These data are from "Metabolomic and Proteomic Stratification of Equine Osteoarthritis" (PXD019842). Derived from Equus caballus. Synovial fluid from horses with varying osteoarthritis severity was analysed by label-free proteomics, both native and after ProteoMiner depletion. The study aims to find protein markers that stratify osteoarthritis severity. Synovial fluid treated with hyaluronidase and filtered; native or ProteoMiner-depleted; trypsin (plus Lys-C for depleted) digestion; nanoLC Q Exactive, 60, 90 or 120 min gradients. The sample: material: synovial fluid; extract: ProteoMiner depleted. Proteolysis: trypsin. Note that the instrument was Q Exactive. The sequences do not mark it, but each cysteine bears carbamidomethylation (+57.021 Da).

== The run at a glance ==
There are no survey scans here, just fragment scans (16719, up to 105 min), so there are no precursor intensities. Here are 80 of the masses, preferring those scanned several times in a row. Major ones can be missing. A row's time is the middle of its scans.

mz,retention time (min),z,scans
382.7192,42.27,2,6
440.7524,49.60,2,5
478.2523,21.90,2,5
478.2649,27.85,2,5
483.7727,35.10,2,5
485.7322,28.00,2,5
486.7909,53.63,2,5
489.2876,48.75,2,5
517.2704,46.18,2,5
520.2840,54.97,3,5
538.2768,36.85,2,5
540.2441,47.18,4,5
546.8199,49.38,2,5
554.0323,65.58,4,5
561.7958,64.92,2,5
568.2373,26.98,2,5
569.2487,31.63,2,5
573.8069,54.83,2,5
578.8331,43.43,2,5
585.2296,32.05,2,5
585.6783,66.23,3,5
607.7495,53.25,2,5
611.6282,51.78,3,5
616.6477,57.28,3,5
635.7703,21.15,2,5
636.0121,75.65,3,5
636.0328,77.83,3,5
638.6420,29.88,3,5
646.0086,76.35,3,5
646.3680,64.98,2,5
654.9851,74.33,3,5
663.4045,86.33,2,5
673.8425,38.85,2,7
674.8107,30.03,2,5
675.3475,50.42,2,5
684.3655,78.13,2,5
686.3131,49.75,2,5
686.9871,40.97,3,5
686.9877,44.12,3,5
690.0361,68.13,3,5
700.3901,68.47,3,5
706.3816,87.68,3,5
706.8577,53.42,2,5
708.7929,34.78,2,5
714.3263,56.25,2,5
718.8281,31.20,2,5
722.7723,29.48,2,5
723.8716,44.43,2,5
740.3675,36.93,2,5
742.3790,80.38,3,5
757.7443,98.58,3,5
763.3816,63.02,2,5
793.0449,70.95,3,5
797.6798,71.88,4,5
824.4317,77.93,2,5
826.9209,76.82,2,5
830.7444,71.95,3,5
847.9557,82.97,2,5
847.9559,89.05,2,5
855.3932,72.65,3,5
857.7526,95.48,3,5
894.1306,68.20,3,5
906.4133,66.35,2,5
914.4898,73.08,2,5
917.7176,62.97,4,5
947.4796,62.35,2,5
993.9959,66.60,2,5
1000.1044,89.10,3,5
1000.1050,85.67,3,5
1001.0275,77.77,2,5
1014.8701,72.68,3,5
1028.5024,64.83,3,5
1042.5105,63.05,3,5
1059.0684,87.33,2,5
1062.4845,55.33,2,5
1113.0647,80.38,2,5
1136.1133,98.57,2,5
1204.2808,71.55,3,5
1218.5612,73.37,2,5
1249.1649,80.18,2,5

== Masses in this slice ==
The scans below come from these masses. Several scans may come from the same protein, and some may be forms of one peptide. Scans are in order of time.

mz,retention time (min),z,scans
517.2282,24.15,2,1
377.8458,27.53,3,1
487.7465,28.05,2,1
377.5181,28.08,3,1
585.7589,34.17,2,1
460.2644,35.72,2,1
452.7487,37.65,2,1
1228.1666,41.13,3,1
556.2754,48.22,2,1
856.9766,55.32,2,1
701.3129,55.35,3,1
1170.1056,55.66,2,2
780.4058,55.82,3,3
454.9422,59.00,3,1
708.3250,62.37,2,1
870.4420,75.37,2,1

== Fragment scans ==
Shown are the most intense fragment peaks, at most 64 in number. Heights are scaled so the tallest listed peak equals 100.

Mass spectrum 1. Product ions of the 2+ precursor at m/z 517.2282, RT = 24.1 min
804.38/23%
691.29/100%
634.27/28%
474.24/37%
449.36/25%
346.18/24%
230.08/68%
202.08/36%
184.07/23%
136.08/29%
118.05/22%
Matched peaks: 691.29: y8, 230.08: b2, 474.24: y6, 202.08: a2, 634.27: y7, 346.18: y4, 804.38: y9
Proposed peptide: NDLGCGAGGGR - firm

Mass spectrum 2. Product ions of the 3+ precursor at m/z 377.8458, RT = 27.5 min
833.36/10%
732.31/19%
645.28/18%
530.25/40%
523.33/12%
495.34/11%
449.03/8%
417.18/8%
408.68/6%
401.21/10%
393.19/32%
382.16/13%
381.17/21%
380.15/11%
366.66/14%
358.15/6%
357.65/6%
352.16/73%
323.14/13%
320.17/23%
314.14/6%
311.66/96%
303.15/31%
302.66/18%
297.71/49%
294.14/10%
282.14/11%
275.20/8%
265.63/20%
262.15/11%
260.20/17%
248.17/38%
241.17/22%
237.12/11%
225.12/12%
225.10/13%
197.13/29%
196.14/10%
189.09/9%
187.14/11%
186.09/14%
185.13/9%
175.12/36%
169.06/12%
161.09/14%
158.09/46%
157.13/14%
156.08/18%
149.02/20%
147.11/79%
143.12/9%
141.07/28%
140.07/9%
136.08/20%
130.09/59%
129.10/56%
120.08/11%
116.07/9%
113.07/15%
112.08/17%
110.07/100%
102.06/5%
Matched peaks: 110.07: imm. H, 158.09: a2, 530.25: y4, 175.12: y1, 393.19: y3, 265.63: y4^2, 732.31: y6, 645.28: y5, 366.66: y6^2, 186.09: b2, 323.14: y5^2, 169.06: b2-NH3, 262.15: y2, 282.14: b3-NH3, 833.36: y7, 417.18: y7^2, 357.65: y6-H2O^2, 314.14: y5-H2O^2
Proposed peptide: NAITSN[Deamidated]HMSR - firm

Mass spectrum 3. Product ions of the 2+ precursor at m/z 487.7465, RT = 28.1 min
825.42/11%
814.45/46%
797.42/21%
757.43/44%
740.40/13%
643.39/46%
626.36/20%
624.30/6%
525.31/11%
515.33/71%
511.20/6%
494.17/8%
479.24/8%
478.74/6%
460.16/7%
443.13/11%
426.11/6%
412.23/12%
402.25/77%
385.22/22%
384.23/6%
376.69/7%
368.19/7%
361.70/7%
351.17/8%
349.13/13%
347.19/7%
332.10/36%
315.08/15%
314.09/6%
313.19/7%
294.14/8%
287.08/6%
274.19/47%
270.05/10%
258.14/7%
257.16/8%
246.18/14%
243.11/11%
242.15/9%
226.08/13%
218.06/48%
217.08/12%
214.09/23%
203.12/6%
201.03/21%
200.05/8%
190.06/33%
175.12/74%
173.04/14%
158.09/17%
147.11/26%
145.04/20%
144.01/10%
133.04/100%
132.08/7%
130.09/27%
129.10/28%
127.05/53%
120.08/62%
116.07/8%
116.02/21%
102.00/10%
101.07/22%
Matched peaks: 133.04: a1, 402.25: y3, 175.12: y1, 515.33: y4, 218.06: b2, 274.19: y2, 643.39: y5, 814.45: y7, 757.43: y6, 332.10: b3, 190.06: a2, 101.07: imm. Q, 385.22: y3-NH3, 797.42: y7-NH3, 626.36: y5-NH3, 158.09: y1-NH3, 315.08: b3-NH3, 740.40: y6-NH3, 443.13: b4-NH3, 243.11: internal NQ, 242.15: internal QL, 257.16: y2-NH3, 479.24: prec-NH3^2, 200.05: b2-H2O, 460.16: b4, 384.23: y3-H2O, 314.09: b3-H2O, 478.74: prec-H2O^2
Proposed peptide: CGNQLQVR - firm

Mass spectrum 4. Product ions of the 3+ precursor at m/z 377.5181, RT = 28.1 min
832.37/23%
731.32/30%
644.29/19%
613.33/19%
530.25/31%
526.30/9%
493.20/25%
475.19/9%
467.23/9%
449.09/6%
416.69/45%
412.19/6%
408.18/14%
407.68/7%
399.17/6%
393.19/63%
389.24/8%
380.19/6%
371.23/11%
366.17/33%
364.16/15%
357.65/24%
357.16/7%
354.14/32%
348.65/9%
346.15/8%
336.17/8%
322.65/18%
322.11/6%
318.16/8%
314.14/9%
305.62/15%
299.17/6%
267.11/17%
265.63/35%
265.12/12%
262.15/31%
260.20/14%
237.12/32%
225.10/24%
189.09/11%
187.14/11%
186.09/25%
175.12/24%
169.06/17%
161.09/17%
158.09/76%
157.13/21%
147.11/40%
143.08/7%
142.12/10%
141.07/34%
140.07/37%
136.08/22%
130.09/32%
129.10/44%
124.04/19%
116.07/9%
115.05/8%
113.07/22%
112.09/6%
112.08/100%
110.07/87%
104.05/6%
Against scan 2, this peptide measures about 0.98 Da lighter. Recurring here: scan 2's b2, y1, y2, y3, y4 and y4^2. Moved by the same mass, divided by the ion's charge: scan 2's y5 to 644.29, y5^2 to 322.65, y6 to 731.32, y6^2 to 366.17, y7 to 832.37.
Matched peaks: 110.07: imm. H, 158.09: a2, 393.19: y3, 416.69: y7^2, 265.63: y4^2, 366.17: y6^2, 262.15: y2, 530.25: y4, 731.32: y6, 186.09: b2, 357.65: y6-NH3^2, 175.12: y1, 832.37: y7, 644.29: y5, 322.65: y5^2, 161.09: internal TS-CO, 169.06: b2-NH3, 408.18: y7-NH3^2, 189.09: internal TS, 314.14: y5-NH3^2, 407.68: y7-H2O^2, 357.16: y6-H2O^2, 112.09: imm. R-NH3, 299.17: b3, 104.05: imm. M
Proposed peptide: NAITSNHMSR - firm

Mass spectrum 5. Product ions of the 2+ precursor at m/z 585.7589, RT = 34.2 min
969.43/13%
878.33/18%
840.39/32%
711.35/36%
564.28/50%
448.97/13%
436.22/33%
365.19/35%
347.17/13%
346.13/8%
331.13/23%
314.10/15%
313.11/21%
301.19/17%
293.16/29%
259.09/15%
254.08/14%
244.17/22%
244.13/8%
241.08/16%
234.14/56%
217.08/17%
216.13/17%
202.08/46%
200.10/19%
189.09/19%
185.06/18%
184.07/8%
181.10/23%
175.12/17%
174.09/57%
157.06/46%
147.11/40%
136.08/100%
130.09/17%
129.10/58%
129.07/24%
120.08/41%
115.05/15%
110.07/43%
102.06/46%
Matched peaks: 129.10: y1-H2O, 174.09: a2, 234.14: y2, 564.28: y6, 102.06: imm. E, 202.08: b2, 120.08: imm. F, 147.11: y1, 711.35: y7, 365.19: y3, 436.22: y4, 840.39: y8, 129.07: internal GA, 331.13: b3, 313.11: b3-H2O, 189.09: internal SE-CO, 200.10: internal GAA, 185.06: b2-NH3, 130.09: y1-NH3, 216.13: y2-H2O, 217.08: internal SE, 241.08: internal EE-H2O, 314.10: b3-NH3, 259.09: internal EE, 347.17: y3-H2O, 969.43: y9, 184.07: b2-H2O, 346.13: internal SEE
Proposed peptide: NSEEFGAAMSK - firm

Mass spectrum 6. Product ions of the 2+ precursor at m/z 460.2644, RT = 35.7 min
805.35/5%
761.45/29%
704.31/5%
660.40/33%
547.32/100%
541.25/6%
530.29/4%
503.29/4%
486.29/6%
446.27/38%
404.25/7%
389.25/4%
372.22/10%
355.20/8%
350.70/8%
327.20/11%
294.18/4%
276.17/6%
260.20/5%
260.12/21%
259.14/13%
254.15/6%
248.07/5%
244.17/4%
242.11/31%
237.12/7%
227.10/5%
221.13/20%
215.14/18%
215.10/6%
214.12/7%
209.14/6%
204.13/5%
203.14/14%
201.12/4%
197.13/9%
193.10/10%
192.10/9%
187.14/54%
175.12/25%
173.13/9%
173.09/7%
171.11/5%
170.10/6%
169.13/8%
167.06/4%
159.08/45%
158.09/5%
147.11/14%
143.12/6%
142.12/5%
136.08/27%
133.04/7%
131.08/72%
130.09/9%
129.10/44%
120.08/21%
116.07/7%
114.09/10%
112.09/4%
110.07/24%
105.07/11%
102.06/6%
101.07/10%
Matched peaks: 547.32: y5, 131.08: a2, 187.14: internal TL-CO, 159.08: b2, 446.27: y4, 660.40: y6, 242.11: b3-H2O, 761.45: y7, 175.12: y1, 260.12: b3, 215.14: internal TL, 259.14: y2-NH3, 372.22: y3-NH3, 197.13: internal TL-H2O, 355.20: b4-H2O, 173.09: internal AT, 276.17: y2, 143.12: internal GL-CO, 158.09: y1-NH3, 171.11: internal GL, 112.09: imm. R-NH3, 530.29: y5-NH3, 389.25: y3
Proposed peptide: SATLTGLTR - firm

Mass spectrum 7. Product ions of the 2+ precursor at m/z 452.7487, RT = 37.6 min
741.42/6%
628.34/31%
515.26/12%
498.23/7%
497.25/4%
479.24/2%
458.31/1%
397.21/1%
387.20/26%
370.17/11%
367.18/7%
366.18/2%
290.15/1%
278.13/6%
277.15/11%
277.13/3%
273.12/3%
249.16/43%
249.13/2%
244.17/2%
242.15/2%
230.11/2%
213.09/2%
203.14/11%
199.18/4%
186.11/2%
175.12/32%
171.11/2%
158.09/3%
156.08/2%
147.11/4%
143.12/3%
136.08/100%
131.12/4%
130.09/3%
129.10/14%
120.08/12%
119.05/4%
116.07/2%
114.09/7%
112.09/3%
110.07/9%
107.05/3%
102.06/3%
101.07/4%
Matched peaks: 136.08: imm. Y, 249.16: a2, 175.12: y1, 628.34: y5, 387.20: y3, 515.26: y4, 370.17: y3-NH3, 277.15: b2, 498.23: y4-NH3, 741.42: y6, 101.07: imm. Q, 497.25: y4-H2O, 273.12: y2-NH3, 158.09: y1-NH3, 112.09: imm. R-NH3, 249.13: y4-H2O^2, 242.15: internal IQ, 213.09: internal PD, 290.15: y2
Proposed peptide: YLIQPDR - firm

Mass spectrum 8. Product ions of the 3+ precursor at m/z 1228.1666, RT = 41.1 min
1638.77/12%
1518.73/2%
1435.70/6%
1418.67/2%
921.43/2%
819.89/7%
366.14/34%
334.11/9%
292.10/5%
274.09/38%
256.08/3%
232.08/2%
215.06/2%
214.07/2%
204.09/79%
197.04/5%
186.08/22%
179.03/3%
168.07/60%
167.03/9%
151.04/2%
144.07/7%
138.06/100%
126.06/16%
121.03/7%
Matched peaks: no ion series assigned
Proposed peptide: no reliable match

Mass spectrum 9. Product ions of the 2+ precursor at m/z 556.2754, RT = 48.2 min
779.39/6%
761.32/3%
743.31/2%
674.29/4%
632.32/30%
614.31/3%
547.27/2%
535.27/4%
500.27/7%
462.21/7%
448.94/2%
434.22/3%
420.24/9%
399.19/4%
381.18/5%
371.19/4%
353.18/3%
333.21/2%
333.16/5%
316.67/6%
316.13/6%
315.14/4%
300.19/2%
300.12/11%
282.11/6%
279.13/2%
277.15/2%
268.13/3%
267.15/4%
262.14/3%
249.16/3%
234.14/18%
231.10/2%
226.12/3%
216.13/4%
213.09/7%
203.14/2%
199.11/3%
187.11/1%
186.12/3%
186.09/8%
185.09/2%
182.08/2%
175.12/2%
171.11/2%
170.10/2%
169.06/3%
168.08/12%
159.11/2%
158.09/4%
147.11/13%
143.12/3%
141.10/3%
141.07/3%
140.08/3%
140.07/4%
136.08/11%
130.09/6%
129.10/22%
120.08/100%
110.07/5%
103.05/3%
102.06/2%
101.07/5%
Matched peaks: 120.08: imm. F, 632.32: y6, 129.10: y1-H2O, 234.14: y2, 147.11: y1, 168.08: b2-H2O, 300.12: internal PDS, 420.24: y4, 186.09: b2, 213.09: internal PD, 462.21: b4-H2O, 130.09: y1-NH3, 282.11: internal PDS-H2O, 316.13: b3-NH3, 316.67: y6^2, 779.39: y7, 101.07: a1, 333.16: b3, 535.27: y5, 158.09: a2, 315.14: b3-H2O, 216.13: y2-H2O, 674.29: b6-H2O, 399.19: internal PDSV, 169.06: b2-NH3, 614.31: y6-H2O, 761.32: b7-H2O, 547.27: prec-H2O^2, 185.09: internal PD-CO, 333.21: y3, 159.11: internal SV-CO, 187.11: internal SV
Proposed peptide: QGFFPDSVSK - firm

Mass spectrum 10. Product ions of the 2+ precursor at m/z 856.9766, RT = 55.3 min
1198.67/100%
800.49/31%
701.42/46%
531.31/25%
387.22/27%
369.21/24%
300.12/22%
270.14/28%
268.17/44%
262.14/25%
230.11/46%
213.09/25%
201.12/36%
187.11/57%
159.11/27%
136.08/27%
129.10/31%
Matched peaks: 1198.67: y12, 187.11: b2, 230.11: internal TQ, 701.42: y7, 268.17: b3-H2O, 201.12: internal VT, 800.49: y8, 129.10: y1-H2O, 159.11: a2, 387.22: b4, 262.14: y2, 213.09: internal PD, 531.31: y5, 369.21: b4-H2O, 300.12: internal PDS
Proposed peptide: VSVTQPDSVVGIVAVDK - good

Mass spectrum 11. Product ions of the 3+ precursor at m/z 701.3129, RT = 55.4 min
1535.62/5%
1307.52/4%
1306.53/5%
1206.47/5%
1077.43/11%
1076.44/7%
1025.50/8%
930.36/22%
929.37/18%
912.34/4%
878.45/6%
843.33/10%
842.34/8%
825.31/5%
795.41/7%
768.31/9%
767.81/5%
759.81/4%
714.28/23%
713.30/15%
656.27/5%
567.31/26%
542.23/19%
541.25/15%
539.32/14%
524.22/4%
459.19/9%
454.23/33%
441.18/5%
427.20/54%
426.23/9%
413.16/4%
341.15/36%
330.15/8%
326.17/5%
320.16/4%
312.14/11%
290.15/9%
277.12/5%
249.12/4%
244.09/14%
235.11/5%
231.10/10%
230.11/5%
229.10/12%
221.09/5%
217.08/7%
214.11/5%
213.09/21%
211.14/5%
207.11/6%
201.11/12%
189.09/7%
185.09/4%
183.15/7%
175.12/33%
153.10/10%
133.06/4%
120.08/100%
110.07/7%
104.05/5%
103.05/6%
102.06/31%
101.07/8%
Matched peaks: 120.08: imm. F, 427.20: y3, 341.15: internal PDQ, 454.23: b4, 175.12: y1, 102.06: imm. E, 567.31: b5, 714.28: y6, 930.36: y8, 213.09: internal PD, 542.23: y4, 244.09: internal DQ, 539.32: a5, 201.11: internal PM-CO, 229.10: internal PM, 1077.43: y9, 312.14: internal PMT-H2O, 843.33: y7, 231.10: internal TE, 459.19: internal PMTE, 290.15: y2, 426.23: a4, 768.31: y13^2, 1025.50: b9, 101.07: imm. Q, 330.15: internal PMT, 110.07: imm. H, 217.08: internal SE, 183.15: a2, 189.09: internal SE-CO, 795.41: b7, 878.45: b8-H2O, 207.11: internal FS-CO, 104.05: imm. M, 211.14: b2, 1206.47: y10, 214.11: y3^2, 277.12: internal EF, 326.17: b3, 825.31: y7-H2O, 1535.62: y13, 235.11: internal FS, 1307.52: y11, 249.12: internal EF-CO, 185.09: internal PD-CO, 524.22: y4-H2O, 912.34: y8-H2O, 413.16: y7-H2O^2
Proposed peptide: LPDQLPMTEFSEGDN[Deamidated]HDR - speculative; LPDQLPMTEFSEGDNHDR with an M+1 precursor - speculative
The extra dalton could be deamidation or an isotope peak.

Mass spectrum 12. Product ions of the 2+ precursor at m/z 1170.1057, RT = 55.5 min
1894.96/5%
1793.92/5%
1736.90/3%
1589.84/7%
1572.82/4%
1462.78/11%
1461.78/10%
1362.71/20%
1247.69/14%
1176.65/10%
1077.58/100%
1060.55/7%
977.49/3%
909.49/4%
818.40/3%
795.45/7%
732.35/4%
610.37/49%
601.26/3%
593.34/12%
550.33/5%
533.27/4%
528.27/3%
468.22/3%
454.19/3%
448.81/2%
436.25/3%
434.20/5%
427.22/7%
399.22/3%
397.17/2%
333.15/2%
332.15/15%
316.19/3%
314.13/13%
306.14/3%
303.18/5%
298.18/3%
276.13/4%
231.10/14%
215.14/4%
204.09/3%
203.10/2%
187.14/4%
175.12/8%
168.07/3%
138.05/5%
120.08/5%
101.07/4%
Matched peaks: 1077.58: y10, 610.37: y5, 1362.71: y13, 332.15: b3, 1247.69: y12, 231.10: b2, 314.13: b3-H2O, 593.34: y5-NH3, 1462.78: y14 isotope, 1176.65: y11, 1461.78: y14, 175.12: y1, 795.45: y7, 1589.84: y15, 1060.55: y10-NH3, 427.22: b4-H2O, 434.20: internal TGFQ, 120.08: imm. F, 1793.92: y17, 303.18: y2, 732.35: b7-H2O, 215.14: internal TI, 909.49: y8, 187.14: internal TI-CO, 1572.82: y15-NH3, 276.13: internal FQ, 101.07: imm. Q, 316.19: internal TIT, 306.14: internal TGF, 528.27: b5-H2O, 977.49: b9, 1736.90: y16, 298.18: internal TIT-H2O, 436.25: internal QPPI, 468.22: internal PANGQ, 203.10: a2, 333.15: internal GFQ
Proposed peptide: TETITGFQVDAVPANGQPPIQR - firm

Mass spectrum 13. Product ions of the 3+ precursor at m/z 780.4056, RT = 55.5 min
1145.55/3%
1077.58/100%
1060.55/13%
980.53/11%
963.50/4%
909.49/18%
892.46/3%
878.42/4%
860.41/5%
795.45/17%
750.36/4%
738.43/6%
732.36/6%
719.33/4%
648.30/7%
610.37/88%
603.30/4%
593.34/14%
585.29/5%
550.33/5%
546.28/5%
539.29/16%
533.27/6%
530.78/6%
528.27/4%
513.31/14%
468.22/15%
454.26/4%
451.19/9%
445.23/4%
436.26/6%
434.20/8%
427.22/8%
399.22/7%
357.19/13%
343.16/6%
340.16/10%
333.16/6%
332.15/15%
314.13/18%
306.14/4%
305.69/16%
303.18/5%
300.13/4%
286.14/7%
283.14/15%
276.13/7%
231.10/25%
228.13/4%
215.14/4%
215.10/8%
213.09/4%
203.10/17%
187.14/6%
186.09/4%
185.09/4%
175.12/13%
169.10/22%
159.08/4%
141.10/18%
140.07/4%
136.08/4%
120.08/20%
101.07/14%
Same neutral mass as scan 12, in a different charge state and at about the same time. Recurring here: that scan's b2, b3, y1, y2, y5, y7, y8 and y10.
Matched peaks: 1077.58: y10, 610.37: y5, 231.10: b2, 169.10: internal PA, 120.08: imm. F, 141.10: internal PA-CO, 314.13: b3-H2O, 909.49: y8, 203.10: a2, 795.45: y7, 305.69: y5^2, 539.29: y10^2, 332.15: b3, 283.14: internal PAN, 468.22: internal PANGQ, 513.31: y4, 593.34: y5-NH3, 101.07: imm. Q, 175.12: y1, 1060.55: y10-NH3, 980.53: y9, 340.16: internal PANG, 434.20: internal TGFQ, 427.22: b4-H2O, 215.10: internal VD, 276.13: internal FQ, 286.14: internal VDA, 333.16: internal GFQ, 187.14: internal TI-CO, 530.78: y10-NH3^2, 732.36: b7-H2O, 436.26: internal QPPI, 343.16: internal QVD, 738.43: y6, 303.18: y2, 585.29: b6-H2O, 860.41: b8-H2O, 546.28: b5, 186.09: internal AN, 603.30: b6, 300.13: internal NGQ, 445.23: b4, 215.14: internal TI, 306.14: internal TGF, 878.42: b8, 750.36: b7, 528.27: b5-H2O, 159.08: internal TG, 963.50: y9-NH3, 228.13: internal QV, 213.09: b2-H2O, 1145.55: b11-H2O, 892.46: y8-NH3
Proposed peptide: TETITGFQVDAVPANGQPPIQR - firm

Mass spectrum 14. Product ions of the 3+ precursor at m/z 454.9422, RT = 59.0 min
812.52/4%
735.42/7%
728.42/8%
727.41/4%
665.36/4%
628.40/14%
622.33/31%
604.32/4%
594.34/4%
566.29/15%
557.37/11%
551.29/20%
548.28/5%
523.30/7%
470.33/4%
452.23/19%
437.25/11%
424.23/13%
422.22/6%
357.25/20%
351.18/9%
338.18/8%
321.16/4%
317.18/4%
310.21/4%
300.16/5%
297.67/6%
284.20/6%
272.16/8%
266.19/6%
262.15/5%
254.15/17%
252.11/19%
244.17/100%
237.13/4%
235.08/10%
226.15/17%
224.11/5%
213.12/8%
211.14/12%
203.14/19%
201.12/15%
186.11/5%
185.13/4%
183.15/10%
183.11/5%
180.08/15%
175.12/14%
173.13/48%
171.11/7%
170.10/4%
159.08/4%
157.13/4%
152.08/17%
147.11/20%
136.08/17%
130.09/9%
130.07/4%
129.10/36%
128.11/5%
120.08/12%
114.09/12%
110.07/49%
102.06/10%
Matched peaks: 244.17: y2, 110.07: imm. H, 173.13: a2, 129.10: y1-H2O, 622.33: b6, 147.11: y1, 551.29: b5, 357.25: y3, 452.23: b4, 252.11: internal NH, 226.15: y2-H2O, 254.15: internal IAS-H2O, 201.12: b2, 628.40: y6, 424.23: a4, 211.14: internal LP, 557.37: y5, 183.15: internal LP-CO, 130.09: y1-NH3, 351.18: internal NHV, 272.16: internal IAS, 735.42: b7, 171.11: internal VA, 523.30: a5, 284.20: internal VAI, 422.22: internal NHVA, 224.11: internal NH-CO, 183.11: b2-H2O, 237.13: internal HV, 604.32: b6-H2O, 812.52: y8, 185.13: internal AI, 157.13: internal AI-CO, 159.08: internal AS, 594.34: a6, 470.33: y4
Proposed peptide: SLNHVAIASILPK - firm

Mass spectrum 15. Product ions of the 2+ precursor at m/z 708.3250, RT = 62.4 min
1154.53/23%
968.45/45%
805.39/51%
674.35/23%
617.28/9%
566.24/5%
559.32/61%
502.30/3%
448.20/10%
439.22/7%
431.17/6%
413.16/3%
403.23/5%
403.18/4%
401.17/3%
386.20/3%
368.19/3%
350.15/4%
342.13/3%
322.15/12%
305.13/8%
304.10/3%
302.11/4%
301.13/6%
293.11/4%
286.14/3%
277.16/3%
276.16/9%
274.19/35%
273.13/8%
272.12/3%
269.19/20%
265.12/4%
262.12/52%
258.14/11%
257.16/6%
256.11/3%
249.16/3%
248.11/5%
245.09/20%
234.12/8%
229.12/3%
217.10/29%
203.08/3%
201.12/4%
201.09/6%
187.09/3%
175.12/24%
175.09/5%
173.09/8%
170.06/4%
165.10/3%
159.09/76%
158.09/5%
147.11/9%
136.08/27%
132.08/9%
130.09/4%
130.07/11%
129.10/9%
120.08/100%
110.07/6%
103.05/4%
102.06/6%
Matched peaks: 120.08: imm. F, 159.09: imm. W, 559.32: y5, 262.12: b2, 805.39: y7, 968.45: y8, 274.19: y2, 136.08: imm. Y, 175.12: y1, 674.35: y6, 1154.53: y9, 245.09: b2-NH3, 322.15: internal WY-CO, 448.20: b3, 273.13: internal NW-CO, 234.12: a2, 431.17: b3-NH3, 301.13: internal NW, 102.06: imm. E, 257.16: y2-NH3, 403.23: y3, 158.09: y1-NH3, 201.12: internal VE-CO, 350.15: internal WY, 286.14: internal GVE, 401.17: internal DGVE, 502.30: y4, 304.10: internal MDG, 386.20: y3-NH3, 229.12: internal VE, 272.12: internal DGV
Proposed peptide: FNWYMDGVEVR - firm

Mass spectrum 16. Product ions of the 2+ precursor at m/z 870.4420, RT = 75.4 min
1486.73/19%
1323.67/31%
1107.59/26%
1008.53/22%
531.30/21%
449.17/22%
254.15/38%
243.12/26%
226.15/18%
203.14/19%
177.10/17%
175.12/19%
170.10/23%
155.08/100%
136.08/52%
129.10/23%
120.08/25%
Matched peaks: 155.08: b2, 136.08: imm. Y, 254.15: b3, 1323.67: y11, 1107.59: y9, 1008.53: y8, 531.30: y4, 175.12: y1, 1486.73: y12, 226.15: a3
Proposed peptide: PGVYTDVSNYLGWIR - firm

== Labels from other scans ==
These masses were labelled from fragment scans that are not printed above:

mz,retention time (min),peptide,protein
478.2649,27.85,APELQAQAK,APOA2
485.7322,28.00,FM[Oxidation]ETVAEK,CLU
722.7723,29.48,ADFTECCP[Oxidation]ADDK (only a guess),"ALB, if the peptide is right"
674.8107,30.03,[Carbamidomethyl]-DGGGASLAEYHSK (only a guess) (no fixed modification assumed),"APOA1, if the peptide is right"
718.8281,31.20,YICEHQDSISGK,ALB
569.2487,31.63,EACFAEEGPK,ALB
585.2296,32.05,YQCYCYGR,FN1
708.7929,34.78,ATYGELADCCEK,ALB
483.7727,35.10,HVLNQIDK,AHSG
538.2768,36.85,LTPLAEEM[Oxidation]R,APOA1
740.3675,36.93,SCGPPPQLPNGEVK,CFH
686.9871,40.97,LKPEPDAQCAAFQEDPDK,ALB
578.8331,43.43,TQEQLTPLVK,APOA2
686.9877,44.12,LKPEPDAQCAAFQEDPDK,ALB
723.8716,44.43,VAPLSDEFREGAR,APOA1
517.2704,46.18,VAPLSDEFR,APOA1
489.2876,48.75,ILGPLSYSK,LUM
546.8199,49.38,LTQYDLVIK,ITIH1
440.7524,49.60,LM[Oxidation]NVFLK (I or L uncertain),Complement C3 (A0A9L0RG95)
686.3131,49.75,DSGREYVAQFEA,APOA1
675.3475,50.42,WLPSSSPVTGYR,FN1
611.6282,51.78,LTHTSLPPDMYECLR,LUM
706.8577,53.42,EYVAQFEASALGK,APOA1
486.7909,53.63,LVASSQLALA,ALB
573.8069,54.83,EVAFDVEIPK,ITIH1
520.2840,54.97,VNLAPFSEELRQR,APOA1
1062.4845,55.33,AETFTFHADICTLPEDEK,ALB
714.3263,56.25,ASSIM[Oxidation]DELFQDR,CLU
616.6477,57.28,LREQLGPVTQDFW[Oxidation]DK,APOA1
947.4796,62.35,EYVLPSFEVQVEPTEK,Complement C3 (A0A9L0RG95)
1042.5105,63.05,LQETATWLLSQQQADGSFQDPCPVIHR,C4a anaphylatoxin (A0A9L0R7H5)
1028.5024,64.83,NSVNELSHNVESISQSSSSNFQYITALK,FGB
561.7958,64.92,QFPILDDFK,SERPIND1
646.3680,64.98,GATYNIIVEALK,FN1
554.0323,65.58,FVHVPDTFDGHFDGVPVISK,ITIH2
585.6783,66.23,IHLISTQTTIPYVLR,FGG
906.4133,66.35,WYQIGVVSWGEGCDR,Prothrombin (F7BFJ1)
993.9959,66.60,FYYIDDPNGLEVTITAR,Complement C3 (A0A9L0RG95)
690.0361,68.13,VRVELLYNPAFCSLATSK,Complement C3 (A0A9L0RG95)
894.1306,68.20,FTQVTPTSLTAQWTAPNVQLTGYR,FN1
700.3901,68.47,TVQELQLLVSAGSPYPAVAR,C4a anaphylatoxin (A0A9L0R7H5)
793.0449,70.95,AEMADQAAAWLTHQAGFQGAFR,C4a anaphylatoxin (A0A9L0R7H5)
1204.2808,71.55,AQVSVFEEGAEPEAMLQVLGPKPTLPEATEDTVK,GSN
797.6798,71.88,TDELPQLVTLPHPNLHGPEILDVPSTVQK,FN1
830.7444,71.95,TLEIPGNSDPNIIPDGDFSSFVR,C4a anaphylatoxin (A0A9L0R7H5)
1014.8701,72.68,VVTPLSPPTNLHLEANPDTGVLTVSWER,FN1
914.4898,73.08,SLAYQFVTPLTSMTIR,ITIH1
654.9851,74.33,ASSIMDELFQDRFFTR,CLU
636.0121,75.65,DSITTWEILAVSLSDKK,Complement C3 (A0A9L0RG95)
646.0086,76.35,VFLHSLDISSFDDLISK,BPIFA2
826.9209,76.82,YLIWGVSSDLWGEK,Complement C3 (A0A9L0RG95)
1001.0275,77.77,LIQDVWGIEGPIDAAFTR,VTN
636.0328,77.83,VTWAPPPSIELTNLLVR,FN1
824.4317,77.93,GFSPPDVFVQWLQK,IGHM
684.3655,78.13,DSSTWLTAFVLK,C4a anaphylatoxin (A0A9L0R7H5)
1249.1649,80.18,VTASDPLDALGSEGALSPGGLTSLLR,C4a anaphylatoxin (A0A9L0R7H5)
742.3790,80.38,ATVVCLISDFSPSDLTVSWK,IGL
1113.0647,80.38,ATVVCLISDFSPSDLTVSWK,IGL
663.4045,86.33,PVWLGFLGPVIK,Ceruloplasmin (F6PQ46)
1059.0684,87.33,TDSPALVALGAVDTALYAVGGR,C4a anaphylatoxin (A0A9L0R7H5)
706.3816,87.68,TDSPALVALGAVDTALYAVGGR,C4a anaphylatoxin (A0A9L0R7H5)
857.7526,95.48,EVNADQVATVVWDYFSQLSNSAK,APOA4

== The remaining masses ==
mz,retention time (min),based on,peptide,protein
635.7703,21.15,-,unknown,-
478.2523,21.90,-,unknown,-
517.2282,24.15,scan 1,NDLGCGAGGGR,Complement C5 (A0A9L0RMF3)
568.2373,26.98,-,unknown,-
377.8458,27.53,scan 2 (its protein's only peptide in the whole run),NAITSN[Deamidated]HMSR,CFH (rests on one peptide)
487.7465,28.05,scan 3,CGNQLQVR,Complement C5 (A0A9L0RMF3)
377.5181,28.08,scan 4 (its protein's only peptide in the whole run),NAITSNHMSR,CFH (rests on one peptide)
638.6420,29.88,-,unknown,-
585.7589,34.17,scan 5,NSEEFGAAMSK,APOB
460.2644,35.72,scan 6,SATLTGLTR,FN1
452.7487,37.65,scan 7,YLIQPDR,FGB
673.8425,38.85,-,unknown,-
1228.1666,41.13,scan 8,unknown,-
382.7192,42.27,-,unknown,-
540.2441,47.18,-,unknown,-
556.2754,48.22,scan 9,QGFFPDSVSK,APOB
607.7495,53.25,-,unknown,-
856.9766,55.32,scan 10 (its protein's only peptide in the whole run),VSVTQPDSVVGIVAVDK,CD109 (rests on one peptide)
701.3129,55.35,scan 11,LPDQLPMTEFSEGDN[Deamidated]HDR (only a guess),"CLU, if the peptide is right"
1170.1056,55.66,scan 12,TETITGFQVDAVPANGQPPIQR,FN1
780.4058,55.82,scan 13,TETITGFQVDAVPANGQPPIQR,FN1
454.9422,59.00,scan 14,SLNHVAIASILPK,APOB
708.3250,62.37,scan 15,FNWYMDGVEVR,IGHM
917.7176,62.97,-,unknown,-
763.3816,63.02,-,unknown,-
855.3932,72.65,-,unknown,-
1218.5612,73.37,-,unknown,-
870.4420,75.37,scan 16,PGVYTDVSNYLGWIR,F12
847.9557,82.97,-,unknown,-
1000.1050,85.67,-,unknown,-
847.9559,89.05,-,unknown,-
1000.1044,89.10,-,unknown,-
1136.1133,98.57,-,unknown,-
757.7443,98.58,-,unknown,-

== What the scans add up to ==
- Scans 1 and 3: 2 peptides of Complement C5 (C5, A0A9L0RMF3). These scans cover residues 567-574 and 630-640 of its 1679 residues.
- Scans 5, 9 and 14: 3 peptides of Apolipoprotein B (APOB, A0A3Q2HRX3). These scans cover residues 113-123, 352-364 and 703-712 of its 4562 residues.
- Scans 6, 12 and 13: 2 peptides of Fibronectin (FN1, Q28377). These scans cover residues 1929-1950 and 2247-2255 of its 2477 residues.